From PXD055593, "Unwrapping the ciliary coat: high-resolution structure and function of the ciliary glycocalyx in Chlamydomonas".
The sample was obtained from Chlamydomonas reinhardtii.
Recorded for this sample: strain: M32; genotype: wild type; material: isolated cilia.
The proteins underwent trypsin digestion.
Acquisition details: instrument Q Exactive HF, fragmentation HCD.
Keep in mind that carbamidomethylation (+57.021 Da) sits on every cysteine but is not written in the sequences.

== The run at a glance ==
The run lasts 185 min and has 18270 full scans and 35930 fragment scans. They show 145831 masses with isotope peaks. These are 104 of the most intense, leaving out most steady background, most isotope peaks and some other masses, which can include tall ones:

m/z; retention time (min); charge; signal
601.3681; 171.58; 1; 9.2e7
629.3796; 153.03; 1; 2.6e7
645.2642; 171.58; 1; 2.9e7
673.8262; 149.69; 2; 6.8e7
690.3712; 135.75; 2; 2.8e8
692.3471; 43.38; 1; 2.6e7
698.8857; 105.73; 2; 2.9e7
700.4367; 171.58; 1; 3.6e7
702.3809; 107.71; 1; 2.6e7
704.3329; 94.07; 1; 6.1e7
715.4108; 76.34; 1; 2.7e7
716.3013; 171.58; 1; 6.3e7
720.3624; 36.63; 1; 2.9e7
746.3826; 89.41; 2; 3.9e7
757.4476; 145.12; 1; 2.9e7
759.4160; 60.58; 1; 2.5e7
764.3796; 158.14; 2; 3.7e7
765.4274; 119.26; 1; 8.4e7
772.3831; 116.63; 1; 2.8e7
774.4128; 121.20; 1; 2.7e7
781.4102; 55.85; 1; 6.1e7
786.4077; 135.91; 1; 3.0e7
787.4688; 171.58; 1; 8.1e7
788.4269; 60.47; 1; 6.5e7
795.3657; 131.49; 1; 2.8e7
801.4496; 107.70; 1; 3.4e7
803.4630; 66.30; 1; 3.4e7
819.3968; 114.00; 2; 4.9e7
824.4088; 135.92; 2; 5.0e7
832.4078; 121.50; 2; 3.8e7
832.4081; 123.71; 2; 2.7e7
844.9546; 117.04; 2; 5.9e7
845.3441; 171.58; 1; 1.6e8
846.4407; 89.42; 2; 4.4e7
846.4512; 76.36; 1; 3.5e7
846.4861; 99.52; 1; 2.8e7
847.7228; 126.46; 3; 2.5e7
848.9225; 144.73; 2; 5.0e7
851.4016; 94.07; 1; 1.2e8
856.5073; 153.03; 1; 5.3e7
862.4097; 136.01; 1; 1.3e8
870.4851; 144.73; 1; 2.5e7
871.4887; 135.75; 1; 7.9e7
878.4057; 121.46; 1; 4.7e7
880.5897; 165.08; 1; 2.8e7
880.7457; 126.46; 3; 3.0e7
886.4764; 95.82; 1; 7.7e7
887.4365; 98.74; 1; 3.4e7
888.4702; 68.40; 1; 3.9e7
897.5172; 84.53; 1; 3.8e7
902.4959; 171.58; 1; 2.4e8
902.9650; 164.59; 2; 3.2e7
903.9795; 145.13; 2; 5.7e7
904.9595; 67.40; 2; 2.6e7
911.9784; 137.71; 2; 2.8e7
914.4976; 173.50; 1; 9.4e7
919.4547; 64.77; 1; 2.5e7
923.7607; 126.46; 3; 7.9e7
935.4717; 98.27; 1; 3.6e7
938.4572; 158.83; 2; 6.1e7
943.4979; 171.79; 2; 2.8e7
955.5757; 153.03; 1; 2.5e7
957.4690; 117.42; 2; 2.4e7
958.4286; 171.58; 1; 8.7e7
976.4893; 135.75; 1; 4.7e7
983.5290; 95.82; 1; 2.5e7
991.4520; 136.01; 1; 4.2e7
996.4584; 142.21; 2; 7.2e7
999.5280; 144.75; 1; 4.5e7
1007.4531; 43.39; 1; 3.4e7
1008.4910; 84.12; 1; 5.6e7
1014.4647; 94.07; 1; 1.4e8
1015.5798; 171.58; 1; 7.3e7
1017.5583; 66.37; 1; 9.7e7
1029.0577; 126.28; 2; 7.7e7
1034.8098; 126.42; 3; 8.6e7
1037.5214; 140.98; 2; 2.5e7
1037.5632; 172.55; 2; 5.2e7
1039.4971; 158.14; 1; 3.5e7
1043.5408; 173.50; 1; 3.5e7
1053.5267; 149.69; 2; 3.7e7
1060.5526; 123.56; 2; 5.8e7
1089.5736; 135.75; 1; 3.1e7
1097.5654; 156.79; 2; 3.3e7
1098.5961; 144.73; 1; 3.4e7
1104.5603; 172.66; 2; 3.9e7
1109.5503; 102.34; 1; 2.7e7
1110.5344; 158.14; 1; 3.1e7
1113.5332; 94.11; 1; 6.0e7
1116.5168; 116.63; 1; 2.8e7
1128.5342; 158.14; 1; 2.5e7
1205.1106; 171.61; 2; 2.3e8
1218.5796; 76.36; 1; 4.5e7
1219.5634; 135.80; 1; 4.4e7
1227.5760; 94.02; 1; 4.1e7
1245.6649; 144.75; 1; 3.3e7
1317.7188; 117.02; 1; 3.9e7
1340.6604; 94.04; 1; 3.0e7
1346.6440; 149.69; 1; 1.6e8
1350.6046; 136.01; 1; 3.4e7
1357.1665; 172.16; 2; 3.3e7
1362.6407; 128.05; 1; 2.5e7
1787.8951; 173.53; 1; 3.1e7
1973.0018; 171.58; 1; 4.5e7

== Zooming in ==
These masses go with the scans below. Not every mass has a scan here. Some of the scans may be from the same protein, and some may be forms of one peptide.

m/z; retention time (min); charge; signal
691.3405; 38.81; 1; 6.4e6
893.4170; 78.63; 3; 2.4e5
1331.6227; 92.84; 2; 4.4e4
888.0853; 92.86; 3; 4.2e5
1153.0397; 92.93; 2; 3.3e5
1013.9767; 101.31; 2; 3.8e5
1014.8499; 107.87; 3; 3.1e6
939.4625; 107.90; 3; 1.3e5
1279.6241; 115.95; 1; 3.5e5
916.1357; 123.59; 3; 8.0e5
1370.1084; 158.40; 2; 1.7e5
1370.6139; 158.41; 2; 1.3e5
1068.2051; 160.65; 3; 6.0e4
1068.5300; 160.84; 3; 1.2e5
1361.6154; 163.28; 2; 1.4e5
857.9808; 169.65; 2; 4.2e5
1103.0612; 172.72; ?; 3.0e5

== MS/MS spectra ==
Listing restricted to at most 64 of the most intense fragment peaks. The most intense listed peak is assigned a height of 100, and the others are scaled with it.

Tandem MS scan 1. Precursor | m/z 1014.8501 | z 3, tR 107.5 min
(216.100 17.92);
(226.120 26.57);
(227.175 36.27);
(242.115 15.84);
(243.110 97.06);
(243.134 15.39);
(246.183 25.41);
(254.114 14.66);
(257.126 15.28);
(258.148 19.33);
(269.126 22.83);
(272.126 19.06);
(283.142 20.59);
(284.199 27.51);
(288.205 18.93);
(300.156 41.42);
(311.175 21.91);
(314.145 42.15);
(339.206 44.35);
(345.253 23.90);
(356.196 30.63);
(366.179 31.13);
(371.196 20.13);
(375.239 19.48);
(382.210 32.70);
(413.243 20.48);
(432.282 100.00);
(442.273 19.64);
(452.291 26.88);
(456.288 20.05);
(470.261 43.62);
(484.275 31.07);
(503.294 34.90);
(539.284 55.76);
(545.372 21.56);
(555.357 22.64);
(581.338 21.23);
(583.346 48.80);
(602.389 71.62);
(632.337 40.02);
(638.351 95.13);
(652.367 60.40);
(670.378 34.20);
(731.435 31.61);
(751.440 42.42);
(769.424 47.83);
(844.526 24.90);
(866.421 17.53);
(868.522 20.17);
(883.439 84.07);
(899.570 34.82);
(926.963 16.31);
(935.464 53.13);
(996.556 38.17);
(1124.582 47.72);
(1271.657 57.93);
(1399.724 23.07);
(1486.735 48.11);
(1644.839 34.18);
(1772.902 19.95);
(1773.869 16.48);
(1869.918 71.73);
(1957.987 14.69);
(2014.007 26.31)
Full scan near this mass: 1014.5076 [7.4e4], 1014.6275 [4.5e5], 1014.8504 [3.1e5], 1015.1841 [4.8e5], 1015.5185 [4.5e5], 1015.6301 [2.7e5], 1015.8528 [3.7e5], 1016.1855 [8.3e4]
Peptide candidates:
1. LIGGQASTTSLGSPGAGTSQFQINHENTLR: very likely, 90%
Labelled peaks: internal-PGA = 226.120, b2+ = 227.175, internal-GSP = 242.115, internal-GGQ = 243.110, internal-GQA = 257.126, internal-PGAG = 283.142, b3+ = 284.199, y2+ = 288.205, internal-GGQA = 314.145, internal-QIN = 356.196, y4+ = 503.294, y5+ = 632.337, y7-NH3+ = 866.421, y7+ = 883.439, y17-NH3++ = 926.963, y17++ = 935.464, y9+ = 1124.582, y10+ = 1271.657, y11+ = 1399.724, y12+ = 1486.735, y14+ = 1644.839, y16+ = 1772.902, y17+ = 1869.918, y19+ = 2014.007

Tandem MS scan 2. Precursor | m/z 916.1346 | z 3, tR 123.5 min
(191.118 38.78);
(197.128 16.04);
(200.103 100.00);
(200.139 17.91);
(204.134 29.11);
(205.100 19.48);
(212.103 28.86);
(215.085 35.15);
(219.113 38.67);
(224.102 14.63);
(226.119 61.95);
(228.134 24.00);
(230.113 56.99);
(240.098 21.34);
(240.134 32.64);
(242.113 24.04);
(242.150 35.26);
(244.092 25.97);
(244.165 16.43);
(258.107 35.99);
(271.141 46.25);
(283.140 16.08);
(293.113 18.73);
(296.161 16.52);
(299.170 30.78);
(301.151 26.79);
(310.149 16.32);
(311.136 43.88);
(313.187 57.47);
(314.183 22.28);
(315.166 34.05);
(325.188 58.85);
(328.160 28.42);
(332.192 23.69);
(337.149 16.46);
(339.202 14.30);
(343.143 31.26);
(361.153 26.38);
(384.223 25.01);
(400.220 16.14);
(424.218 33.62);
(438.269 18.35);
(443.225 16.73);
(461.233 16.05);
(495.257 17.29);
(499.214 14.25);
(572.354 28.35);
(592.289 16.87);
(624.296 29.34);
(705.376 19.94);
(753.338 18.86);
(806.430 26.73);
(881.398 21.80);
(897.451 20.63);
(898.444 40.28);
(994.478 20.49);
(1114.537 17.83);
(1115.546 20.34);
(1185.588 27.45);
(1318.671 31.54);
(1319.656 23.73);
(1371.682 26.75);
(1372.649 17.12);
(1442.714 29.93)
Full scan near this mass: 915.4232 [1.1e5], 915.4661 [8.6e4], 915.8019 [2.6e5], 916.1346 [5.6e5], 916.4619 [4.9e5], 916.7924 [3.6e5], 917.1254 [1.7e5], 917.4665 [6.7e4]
Peptide candidates:
1. FATGTGEAATGLQVAWAGNHTLASASEK: very likely, 90%
Labelled peaks: a2+ = 191.118, b2+ = 219.113, y6+ = 592.289, y7+ = 705.376, y8+ = 806.430, y11+ = 1114.537, y11+ M+1 = 1115.546, y12+ = 1185.588, y13+ = 1371.682, y14+ = 1442.714
Probably co-isolated: MTQAQLAQAINEKPQVIQEYEQGK, 3+, precursor 915.80. Ions: y2+ = 204.134, y3+ = 332.192, b3+ = 361.153, y4+ = 461.233, y5+ = 624.296, y6+ = 753.338, y7+ = 881.398, y11+ = 1318.671

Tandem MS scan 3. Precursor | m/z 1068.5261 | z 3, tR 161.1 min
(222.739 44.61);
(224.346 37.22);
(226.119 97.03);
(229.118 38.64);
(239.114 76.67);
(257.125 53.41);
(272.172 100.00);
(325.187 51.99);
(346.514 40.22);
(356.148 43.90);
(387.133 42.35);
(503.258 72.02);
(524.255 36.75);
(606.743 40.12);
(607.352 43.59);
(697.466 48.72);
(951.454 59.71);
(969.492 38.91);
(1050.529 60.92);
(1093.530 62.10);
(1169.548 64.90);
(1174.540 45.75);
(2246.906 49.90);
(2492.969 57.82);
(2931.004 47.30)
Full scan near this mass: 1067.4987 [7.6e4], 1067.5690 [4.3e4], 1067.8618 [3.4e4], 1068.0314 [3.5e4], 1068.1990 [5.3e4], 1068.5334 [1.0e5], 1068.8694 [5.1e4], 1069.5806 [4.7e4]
Peptide candidates:
1. HTVVGLPEEMPDTNSQVVVAFYVADAQER picked at isotope +2: long shot, 35%
2. HTVVGLPEEMPDTN[Deamidated]SQVVVAFYVADAQER picked at isotope +1: long shot, 20%
3. HTVVGLPEEMPDTNSQ[Deamidated]VVVAFYVADAQER picked at isotope +1: long shot, 5%
Either deamidation, or the instrument picked a heavier isotope.
Labelled peaks (first sequence): b2+ = 239.114, y4+ = 503.258, b6+ = 607.352, y8+ = 951.454, b10+ = 1093.530, y10+ = 1169.548

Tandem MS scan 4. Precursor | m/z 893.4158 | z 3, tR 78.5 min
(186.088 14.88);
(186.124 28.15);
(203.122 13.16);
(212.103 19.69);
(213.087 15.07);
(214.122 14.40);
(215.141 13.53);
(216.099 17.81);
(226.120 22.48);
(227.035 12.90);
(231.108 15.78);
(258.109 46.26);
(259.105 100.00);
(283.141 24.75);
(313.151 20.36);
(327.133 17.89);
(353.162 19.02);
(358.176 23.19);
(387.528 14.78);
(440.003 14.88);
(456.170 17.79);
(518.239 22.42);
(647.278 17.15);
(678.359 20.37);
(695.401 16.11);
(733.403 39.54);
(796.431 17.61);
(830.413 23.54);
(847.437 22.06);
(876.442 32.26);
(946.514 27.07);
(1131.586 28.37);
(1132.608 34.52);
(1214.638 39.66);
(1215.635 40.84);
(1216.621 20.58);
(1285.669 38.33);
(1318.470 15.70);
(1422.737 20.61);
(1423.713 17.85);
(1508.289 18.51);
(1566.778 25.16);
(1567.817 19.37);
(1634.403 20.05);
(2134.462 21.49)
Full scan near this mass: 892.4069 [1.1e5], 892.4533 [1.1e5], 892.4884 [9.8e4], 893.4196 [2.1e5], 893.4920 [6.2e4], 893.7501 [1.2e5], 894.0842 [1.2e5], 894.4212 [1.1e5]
Peptide candidates:
1. SGNVSTSSEQAGSHAM[Oxidation]GQVNPNAYLR: toss-up, 60%
Labelled peaks: internal-AGS = 216.099, a3+ = 231.108, b3+ = 259.105, internal-PNA = 283.141, b4+ = 358.176, y6+ = 733.403, y7-NH3+ = 830.413, y7+ = 847.437, y8+ = 946.514, y10+ = 1131.586, y11-CH4SO+ = 1214.638, y11-CH4SO+ M+1 = 1215.635, y12-CH4SO+ = 1285.669, y13-CH4SO+ = 1422.737, y15-CH4SO+ = 1566.778

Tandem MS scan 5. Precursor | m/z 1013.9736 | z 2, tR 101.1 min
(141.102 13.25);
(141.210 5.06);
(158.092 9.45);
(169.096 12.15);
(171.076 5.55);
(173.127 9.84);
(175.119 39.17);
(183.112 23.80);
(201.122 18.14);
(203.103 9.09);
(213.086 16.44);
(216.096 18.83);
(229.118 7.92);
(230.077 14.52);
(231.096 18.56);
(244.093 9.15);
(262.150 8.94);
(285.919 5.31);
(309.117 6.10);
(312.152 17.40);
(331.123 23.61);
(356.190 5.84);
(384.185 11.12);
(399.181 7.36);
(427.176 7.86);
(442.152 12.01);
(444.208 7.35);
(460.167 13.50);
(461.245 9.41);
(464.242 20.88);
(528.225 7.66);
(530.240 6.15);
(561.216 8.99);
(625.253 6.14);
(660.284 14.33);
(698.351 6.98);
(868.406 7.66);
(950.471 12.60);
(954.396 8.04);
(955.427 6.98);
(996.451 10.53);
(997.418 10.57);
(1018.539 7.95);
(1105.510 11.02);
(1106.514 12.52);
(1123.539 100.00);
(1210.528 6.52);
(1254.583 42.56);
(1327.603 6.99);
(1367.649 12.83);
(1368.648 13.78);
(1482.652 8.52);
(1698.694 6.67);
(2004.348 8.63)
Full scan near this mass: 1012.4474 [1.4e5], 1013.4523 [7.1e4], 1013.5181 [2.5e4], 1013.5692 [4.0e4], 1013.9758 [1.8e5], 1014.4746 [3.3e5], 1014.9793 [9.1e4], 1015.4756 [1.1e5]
Peptide candidates:
1. VTETNDIMPASQFETTSR: very likely, 90%
Labelled peaks: internal-PA-CO = 141.102, y1-NH3+ = 158.092, internal-PA = 169.096, a2+ = 173.127, y1+ = 175.119, b2-H2O+ = 183.112, b2+ = 201.122, internal-TT = 203.103, internal-TE-H2O = 213.086, internal-TN = 216.096, internal-DI = 229.118, internal-ND = 230.077, internal-TE = 231.096, y2+ = 262.150, b3-H2O+ = 312.152, internal-TND = 331.123, internal-PASQ = 384.185, internal-TNDI = 444.208, internal-ETND = 460.167, y4+ = 464.242, b5-NH3+ = 528.225, b6+ = 660.284, y7+ = 868.406, y17-H2O++ = 955.427, y10-H2O+ = 1105.510, y10-NH3+ = 1106.514, y10+ = 1123.539, y11+ = 1254.583, y12+ = 1367.649, y12+ M+1 = 1368.648

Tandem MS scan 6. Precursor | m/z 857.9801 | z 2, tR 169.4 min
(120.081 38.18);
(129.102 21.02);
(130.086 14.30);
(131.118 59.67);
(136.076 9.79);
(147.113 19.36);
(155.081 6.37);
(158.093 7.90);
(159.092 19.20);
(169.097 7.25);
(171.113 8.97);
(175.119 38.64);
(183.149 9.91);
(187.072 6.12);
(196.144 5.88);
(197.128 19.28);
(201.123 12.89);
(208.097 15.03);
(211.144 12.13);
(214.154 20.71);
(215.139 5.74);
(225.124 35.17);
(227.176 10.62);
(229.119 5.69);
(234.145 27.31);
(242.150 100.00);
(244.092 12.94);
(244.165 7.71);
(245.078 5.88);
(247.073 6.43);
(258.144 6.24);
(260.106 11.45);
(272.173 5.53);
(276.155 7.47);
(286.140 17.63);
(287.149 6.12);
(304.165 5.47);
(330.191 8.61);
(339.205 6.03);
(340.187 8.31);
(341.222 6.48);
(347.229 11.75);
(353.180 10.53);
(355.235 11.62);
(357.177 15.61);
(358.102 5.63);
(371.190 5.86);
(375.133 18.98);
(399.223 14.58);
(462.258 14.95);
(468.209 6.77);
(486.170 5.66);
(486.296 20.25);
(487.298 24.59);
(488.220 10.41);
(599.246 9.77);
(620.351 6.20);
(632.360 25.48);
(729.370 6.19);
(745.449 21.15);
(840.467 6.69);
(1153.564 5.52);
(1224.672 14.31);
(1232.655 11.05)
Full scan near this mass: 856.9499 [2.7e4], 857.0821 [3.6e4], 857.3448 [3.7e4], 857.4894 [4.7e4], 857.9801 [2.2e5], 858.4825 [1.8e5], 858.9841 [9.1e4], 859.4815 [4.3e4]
Peptide candidates:
1. LQLQDMQLLGLDLSK: near certain, 99%
Labelled peaks: y1-H2O+ = 129.102, y1-NH3+ = 130.086, y1+ = 147.113, a2+ = 214.154, b2-NH3+ = 225.124, y2+ = 234.145, b2+ = 242.150, internal-GLD = 286.140, y3+ = 347.229, b3+ = 355.235, internal-LQD = 357.177, internal-QDM = 375.133, internal-LGLD = 399.223, y4+ = 462.258, internal-LQDM = 488.220, y6+ = 632.360, b6+ = 729.370, y7+ = 745.449, y11+ = 1232.655

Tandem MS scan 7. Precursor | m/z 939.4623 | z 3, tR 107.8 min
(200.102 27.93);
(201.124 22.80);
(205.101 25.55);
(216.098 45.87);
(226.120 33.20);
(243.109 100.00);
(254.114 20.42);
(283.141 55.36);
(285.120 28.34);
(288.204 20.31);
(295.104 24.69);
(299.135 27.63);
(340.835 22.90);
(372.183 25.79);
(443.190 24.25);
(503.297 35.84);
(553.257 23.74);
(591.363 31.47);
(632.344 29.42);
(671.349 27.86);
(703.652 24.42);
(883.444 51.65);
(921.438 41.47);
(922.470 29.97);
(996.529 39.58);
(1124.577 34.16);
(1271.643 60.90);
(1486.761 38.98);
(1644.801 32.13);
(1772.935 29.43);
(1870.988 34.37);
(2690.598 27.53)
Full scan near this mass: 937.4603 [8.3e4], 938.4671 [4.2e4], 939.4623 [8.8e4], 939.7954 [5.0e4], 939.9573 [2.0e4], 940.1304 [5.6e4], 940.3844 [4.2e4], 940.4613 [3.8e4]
Against scan 1, this peptide measures about 226.16 Da lighter. Recurring here: that scan's y2+, y4+, y5+, y7+, y9+, y10+ and y12+.
Peptide candidates:
1. GGQASTTSLGSPGAGTSQFQINHENTLR: very likely, 90%
Labelled peaks: internal-QA = 200.102, internal-SL = 201.124, internal-SQ = 216.098, internal-PGA = 226.120, b3+ = 243.109, internal-PGAG = 283.141, y2+ = 288.204, internal-GSPG = 299.135, y4+ = 503.297, y5+ = 632.344, y7+ = 883.444, y8+ = 996.529, y9+ = 1124.577, y10+ = 1271.643, y12+ = 1486.761, y14+ = 1644.801

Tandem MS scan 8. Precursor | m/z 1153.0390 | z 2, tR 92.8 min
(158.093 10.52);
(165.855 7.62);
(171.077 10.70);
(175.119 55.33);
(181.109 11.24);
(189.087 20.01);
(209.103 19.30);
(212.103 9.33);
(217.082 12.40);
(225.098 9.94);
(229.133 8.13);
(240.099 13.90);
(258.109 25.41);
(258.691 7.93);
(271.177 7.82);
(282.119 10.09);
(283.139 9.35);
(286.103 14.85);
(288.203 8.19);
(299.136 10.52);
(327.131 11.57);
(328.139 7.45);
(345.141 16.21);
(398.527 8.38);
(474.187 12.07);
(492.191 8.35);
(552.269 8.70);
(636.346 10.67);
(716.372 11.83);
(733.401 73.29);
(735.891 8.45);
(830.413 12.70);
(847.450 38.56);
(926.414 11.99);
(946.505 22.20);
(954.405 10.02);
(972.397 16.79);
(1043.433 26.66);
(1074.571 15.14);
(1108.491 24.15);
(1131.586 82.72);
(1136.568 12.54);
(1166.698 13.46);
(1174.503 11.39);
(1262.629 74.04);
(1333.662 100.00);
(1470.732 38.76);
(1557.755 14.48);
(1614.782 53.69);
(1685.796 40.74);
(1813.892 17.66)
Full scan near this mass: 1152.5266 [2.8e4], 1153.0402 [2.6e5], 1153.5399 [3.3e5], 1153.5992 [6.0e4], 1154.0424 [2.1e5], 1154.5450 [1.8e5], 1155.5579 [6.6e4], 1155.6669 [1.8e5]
Peptide candidates:
1. STSSEQAGSHAMGQVNPNAYLR: near certain, 99%
Labelled peaks: y1-NH3+ = 158.093, b2-H2O+ = 171.077, y1+ = 175.119, internal-HA-CO = 181.109, b2+ = 189.087, internal-HA = 209.103, internal-NP = 212.103, internal-SE = 217.082, internal-SH = 225.098, b3-H2O+ = 258.109, y2-NH3+ = 271.177, internal-GSH = 282.119, internal-PNA = 283.139, y2+ = 288.203, b4-H2O+ = 345.141, b5-H2O+ = 474.187, b5+ = 492.191, y5+ = 636.346, y6-NH3+ = 716.372, y6+ = 733.401, y7-NH3+ = 830.413, y7+ = 847.450, y8+ = 946.505, b10-H2O+ = 954.405, b10+ = 972.397, b11+ = 1043.433, y9+ = 1074.571, y10+ = 1131.586, b12+ = 1174.503, y11+ = 1262.629, y12+ = 1333.662, y13+ = 1470.732, y14+ = 1557.755, y15+ = 1614.782, y16+ = 1685.796, y17+ = 1813.892

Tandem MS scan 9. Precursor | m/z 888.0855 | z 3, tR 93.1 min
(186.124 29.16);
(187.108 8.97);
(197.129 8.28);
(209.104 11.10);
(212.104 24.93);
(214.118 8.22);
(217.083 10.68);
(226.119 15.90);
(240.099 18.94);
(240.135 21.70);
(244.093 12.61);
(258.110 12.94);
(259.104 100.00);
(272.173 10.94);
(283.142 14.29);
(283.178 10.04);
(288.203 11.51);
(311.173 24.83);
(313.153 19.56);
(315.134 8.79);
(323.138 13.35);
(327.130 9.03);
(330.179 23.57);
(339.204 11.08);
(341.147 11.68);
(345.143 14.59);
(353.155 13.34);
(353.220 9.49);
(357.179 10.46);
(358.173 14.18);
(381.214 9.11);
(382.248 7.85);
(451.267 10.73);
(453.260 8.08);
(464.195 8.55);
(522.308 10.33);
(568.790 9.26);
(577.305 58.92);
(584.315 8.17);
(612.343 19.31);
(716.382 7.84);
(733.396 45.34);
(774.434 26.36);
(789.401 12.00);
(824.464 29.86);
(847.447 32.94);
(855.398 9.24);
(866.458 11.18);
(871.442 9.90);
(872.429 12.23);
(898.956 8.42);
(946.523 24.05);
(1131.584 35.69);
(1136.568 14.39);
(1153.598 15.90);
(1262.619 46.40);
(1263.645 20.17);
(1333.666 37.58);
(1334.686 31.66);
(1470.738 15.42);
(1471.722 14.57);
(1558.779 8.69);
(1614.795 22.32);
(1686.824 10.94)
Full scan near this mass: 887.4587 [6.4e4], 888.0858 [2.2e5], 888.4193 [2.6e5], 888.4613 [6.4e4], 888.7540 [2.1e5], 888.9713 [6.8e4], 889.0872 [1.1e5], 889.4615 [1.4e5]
Compared with scan 8, the neutral mass is about 357.17 Da heavier. Recurring here: that scan's y6+, y7+, y8+, y10+, y11+, y12+, y13+ and y15+.
Peptide candidates:
1. SGNVSTSSEQAGSHAMGQVNPNAYLR: near certain, 99%
Labelled peaks: b3+ = 259.104, internal-PNA = 283.142, y2+ = 288.203, internal-VNP = 311.173, internal-SEQ-H2O = 327.130, a4+ = 330.179, b4-NH3+ = 341.147, internal-SEQ = 345.143, internal-AGSH = 353.155, b4+ = 358.173, y3+ = 451.267, y4+ = 522.308, y6-NH3+ = 716.382, y6+ = 733.396, y7+ = 847.447, y8+ = 946.523, y10+ = 1131.584, y11+ = 1262.619, y12+ = 1333.666, y13+ = 1470.738, y15+ = 1614.795

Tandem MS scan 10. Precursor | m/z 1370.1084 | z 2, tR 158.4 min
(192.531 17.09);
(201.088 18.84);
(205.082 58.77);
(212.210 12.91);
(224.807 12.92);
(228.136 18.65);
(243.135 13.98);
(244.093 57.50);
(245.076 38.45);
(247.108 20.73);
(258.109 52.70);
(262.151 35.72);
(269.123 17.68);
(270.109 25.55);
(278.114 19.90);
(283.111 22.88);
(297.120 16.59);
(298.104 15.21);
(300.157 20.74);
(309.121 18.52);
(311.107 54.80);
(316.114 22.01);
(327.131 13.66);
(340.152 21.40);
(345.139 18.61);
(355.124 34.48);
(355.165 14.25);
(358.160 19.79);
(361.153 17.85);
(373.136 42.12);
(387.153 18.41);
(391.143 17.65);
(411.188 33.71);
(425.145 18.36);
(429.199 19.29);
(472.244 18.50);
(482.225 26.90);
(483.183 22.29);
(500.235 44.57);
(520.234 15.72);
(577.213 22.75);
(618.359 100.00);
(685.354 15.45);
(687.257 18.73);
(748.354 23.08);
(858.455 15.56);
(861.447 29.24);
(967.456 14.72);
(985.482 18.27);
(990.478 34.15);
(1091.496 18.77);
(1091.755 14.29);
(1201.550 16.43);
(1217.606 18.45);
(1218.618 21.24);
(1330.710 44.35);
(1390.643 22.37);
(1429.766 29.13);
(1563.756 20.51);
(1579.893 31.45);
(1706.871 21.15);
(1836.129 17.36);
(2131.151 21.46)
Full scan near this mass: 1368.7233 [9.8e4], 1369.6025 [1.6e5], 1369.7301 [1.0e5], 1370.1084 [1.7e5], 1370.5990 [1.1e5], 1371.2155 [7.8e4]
Peptide candidates:
1. M[Oxidation]YNFDTEDNYVLNLEQDSGLVSR picked at isotope +1: likely, 70%
2. M[Oxidation]YNFDTEDN[Deamidated]YVLNLEQDSGLVSR: long shot, 10%
3. M[Oxidation]YN[Deamidated]FDTEDNYVLNLEQDSGLVSR: long shot, 5%
Either deamidation, or the instrument picked a heavier isotope.
Labelled peaks (first sequence): b2-CH4SO+ = 247.108, y2+ = 262.151, a2+ = 283.111, b2+ = 311.107, internal-EQD-H2O = 355.124, b3-CH4SO+ = 361.153, internal-EQD = 373.136, b3+ = 425.145, y6+ = 618.359, b5+ = 687.257, y8+ = 861.447, y17-NH3++ = 967.456, y9+ = 990.478, y11+ = 1217.606, y11+ M+1 = 1218.618, y12+ = 1330.710, y13+ = 1429.766, y15+ = 1706.871

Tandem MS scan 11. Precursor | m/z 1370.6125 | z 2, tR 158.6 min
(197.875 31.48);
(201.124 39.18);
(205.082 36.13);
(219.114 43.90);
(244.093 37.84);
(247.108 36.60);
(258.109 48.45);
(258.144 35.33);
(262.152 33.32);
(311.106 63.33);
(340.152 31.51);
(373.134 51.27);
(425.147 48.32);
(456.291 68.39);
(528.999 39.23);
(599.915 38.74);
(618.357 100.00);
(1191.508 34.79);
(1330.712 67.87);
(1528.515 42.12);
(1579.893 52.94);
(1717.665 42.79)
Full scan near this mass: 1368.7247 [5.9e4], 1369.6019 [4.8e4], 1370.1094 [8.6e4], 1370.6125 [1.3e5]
Peptide candidates:
1. M[Oxidation]YNFDTEDN[Deamidated]YVLNLEQDSGLVSR picked at isotope +1: toss-up, 45%
2. M[Oxidation]YNFDTEDNYVLNLEQDSGLVSR picked at isotope +2: long shot, 10%
Either deamidation, or the instrument picked a heavier isotope.
Labelled peaks (first sequence): b2-CH4SO+ = 247.108, internal-SGL = 258.144, y2+ = 262.152, b2+ = 311.106, internal-EQD = 373.134, b3+ = 425.147, y4-H2O+ = 456.291, y6+ = 618.357, y12+ = 1330.712

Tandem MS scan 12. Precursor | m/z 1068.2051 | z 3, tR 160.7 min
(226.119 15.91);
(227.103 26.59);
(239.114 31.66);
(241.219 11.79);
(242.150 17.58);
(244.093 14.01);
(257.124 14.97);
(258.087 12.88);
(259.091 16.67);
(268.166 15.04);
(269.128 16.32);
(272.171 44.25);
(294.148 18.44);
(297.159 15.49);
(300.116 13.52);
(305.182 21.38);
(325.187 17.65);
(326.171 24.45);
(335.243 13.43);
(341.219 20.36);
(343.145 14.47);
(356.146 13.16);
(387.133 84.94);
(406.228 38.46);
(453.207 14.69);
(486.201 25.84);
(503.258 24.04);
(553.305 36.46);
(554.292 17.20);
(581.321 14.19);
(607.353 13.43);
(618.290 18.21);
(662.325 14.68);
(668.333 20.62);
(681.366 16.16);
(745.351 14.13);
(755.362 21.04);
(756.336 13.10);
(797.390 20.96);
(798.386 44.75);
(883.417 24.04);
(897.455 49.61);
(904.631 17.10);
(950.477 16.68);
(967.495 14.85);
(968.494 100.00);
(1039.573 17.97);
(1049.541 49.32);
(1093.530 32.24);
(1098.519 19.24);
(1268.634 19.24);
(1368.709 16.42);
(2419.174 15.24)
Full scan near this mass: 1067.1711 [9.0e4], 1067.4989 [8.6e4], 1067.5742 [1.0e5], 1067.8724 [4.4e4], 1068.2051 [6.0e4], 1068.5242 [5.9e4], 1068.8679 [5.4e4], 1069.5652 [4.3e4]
Peptide candidates:
1. HTVVGLPEEMPDTNSQVVVAFYVADAQER picked at isotope +1: likely, 70%
2. HTVVGLPEEMPDTN[Deamidated]SQVVVAFYVADAQER: long shot, 5%
Either deamidation, or the instrument picked a heavier isotope.
Labelled peaks (first sequence): b2+ = 239.114, y4+ = 503.258, b6+ = 607.353, y5+ = 618.290, b10+ = 1093.530, y9+ = 1098.519, y11+ = 1268.634

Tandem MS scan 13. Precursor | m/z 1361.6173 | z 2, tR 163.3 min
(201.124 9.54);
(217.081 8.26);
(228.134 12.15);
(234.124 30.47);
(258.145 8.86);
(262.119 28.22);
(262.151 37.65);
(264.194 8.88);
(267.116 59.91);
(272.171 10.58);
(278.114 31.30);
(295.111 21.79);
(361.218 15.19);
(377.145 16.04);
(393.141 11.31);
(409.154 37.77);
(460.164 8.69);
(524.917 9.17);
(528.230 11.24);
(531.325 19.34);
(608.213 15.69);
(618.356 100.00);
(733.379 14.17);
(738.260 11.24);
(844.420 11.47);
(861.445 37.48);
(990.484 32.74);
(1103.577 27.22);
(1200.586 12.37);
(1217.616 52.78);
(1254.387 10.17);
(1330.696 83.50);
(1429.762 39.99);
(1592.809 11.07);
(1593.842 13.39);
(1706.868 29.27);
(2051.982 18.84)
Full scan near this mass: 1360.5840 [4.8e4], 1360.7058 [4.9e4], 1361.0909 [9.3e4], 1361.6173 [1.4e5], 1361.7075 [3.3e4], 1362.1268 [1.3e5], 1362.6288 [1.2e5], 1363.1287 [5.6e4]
Peptide candidates:
1. MYNFDTEDNYVLNLEQDSGLVSR: near certain, 99%
Labelled peaks: internal-DT = 217.081, internal-LN = 228.134, internal-NF-CO = 234.124, internal-SGL = 258.145, internal-NF = 262.119, y2+ = 262.151, a2+ = 267.116, internal-YN = 278.114, b2+ = 295.111, y3+ = 361.218, internal-NFD = 377.145, internal-DNY = 393.141, b3+ = 409.154, internal-TEDN = 460.164, y5+ = 531.325, y6+ = 618.356, y7+ = 733.379, y8-NH3+ = 844.420, y8+ = 861.445, y9+ = 990.484, y10+ = 1103.577, y11-NH3+ = 1200.586, y11+ = 1217.616, y12+ = 1330.696, y13+ = 1429.762, y14+ = 1592.809, y15+ = 1706.868, y18+ = 2051.982

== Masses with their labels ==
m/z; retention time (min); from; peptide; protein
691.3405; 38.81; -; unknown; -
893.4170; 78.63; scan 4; SGNVSTSSEQAGSHAM[Oxidation]GQVNPNAYLR (uncertain); Uncharacterized protein (A8IVW2), if the peptide is right
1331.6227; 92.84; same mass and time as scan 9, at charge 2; SGNVSTSSEQAGSHAMGQVNPNAYLR; Uncharacterized protein (A8IVW2)
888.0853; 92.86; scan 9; SGNVSTSSEQAGSHAMGQVNPNAYLR; Uncharacterized protein (A8IVW2)
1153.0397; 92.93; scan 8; STSSEQAGSHAMGQVNPNAYLR; Uncharacterized protein (A8IVW2)
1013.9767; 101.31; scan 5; VTETNDIMPASQFETTSR; Uncharacterized protein (A0A2K3DGM1)
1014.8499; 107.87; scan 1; LIGGQASTTSLGSPGAGTSQFQINHENTLR; Uncharacterized protein (A8IVW2)
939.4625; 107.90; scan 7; GGQASTTSLGSPGAGTSQFQINHENTLR; Uncharacterized protein (A8IVW2)
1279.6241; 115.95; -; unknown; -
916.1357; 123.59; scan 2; FATGTGEAATGLQVAWAGNHTLASASEK; Uncharacterized protein (A0A2K3DGM1)
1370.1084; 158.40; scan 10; M[Oxidation]YNFDTEDNYVLNLEQDSGLVSR picked at isotope +1 (uncertain); Uncharacterized protein (A0A2K3DGM1)
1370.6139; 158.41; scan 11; M[Oxidation]YNFDTEDN[Deamidated]YVLNLEQDSGLVSR picked at isotope +1 (only a guess); Uncharacterized protein (A0A2K3DGM1), if the peptide is right
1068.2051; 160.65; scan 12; HTVVGLPEEMPDTNSQVVVAFYVADAQER picked at isotope +1 (uncertain); Uncharacterized protein (A0A2K3DGM1), if the peptide is right
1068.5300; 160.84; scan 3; HTVVGLPEEMPDTNSQVVVAFYVADAQER picked at isotope +2 (only a guess); Uncharacterized protein (A0A2K3DGM1), if the peptide is right
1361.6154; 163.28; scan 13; MYNFDTEDNYVLNLEQDSGLVSR; Uncharacterized protein (A0A2K3DGM1)
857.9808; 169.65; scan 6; LQLQDMQLLGLDLSK; Uncharacterized protein (A0A2K3DGM1)
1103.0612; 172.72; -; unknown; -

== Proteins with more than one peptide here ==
- Scans 1, 7, 8 and 9: 4 peptides of Uncharacterized protein (CHLRE_12g531800v5, A8IVW2). These scans cover residues 14-43 and 169-194 of its 507 residues. Scan 4 may belong here too.
- Scans 2, 5, 6, 10 and 13: 4 peptides of Uncharacterized protein (CHLRE_08g362650v5, A0A2K3DGM1). These scans cover residues 244-271, 277-299, 417-431 and 447-464 of its 1409 residues. Scans 3, 11 and 12 may belong here too.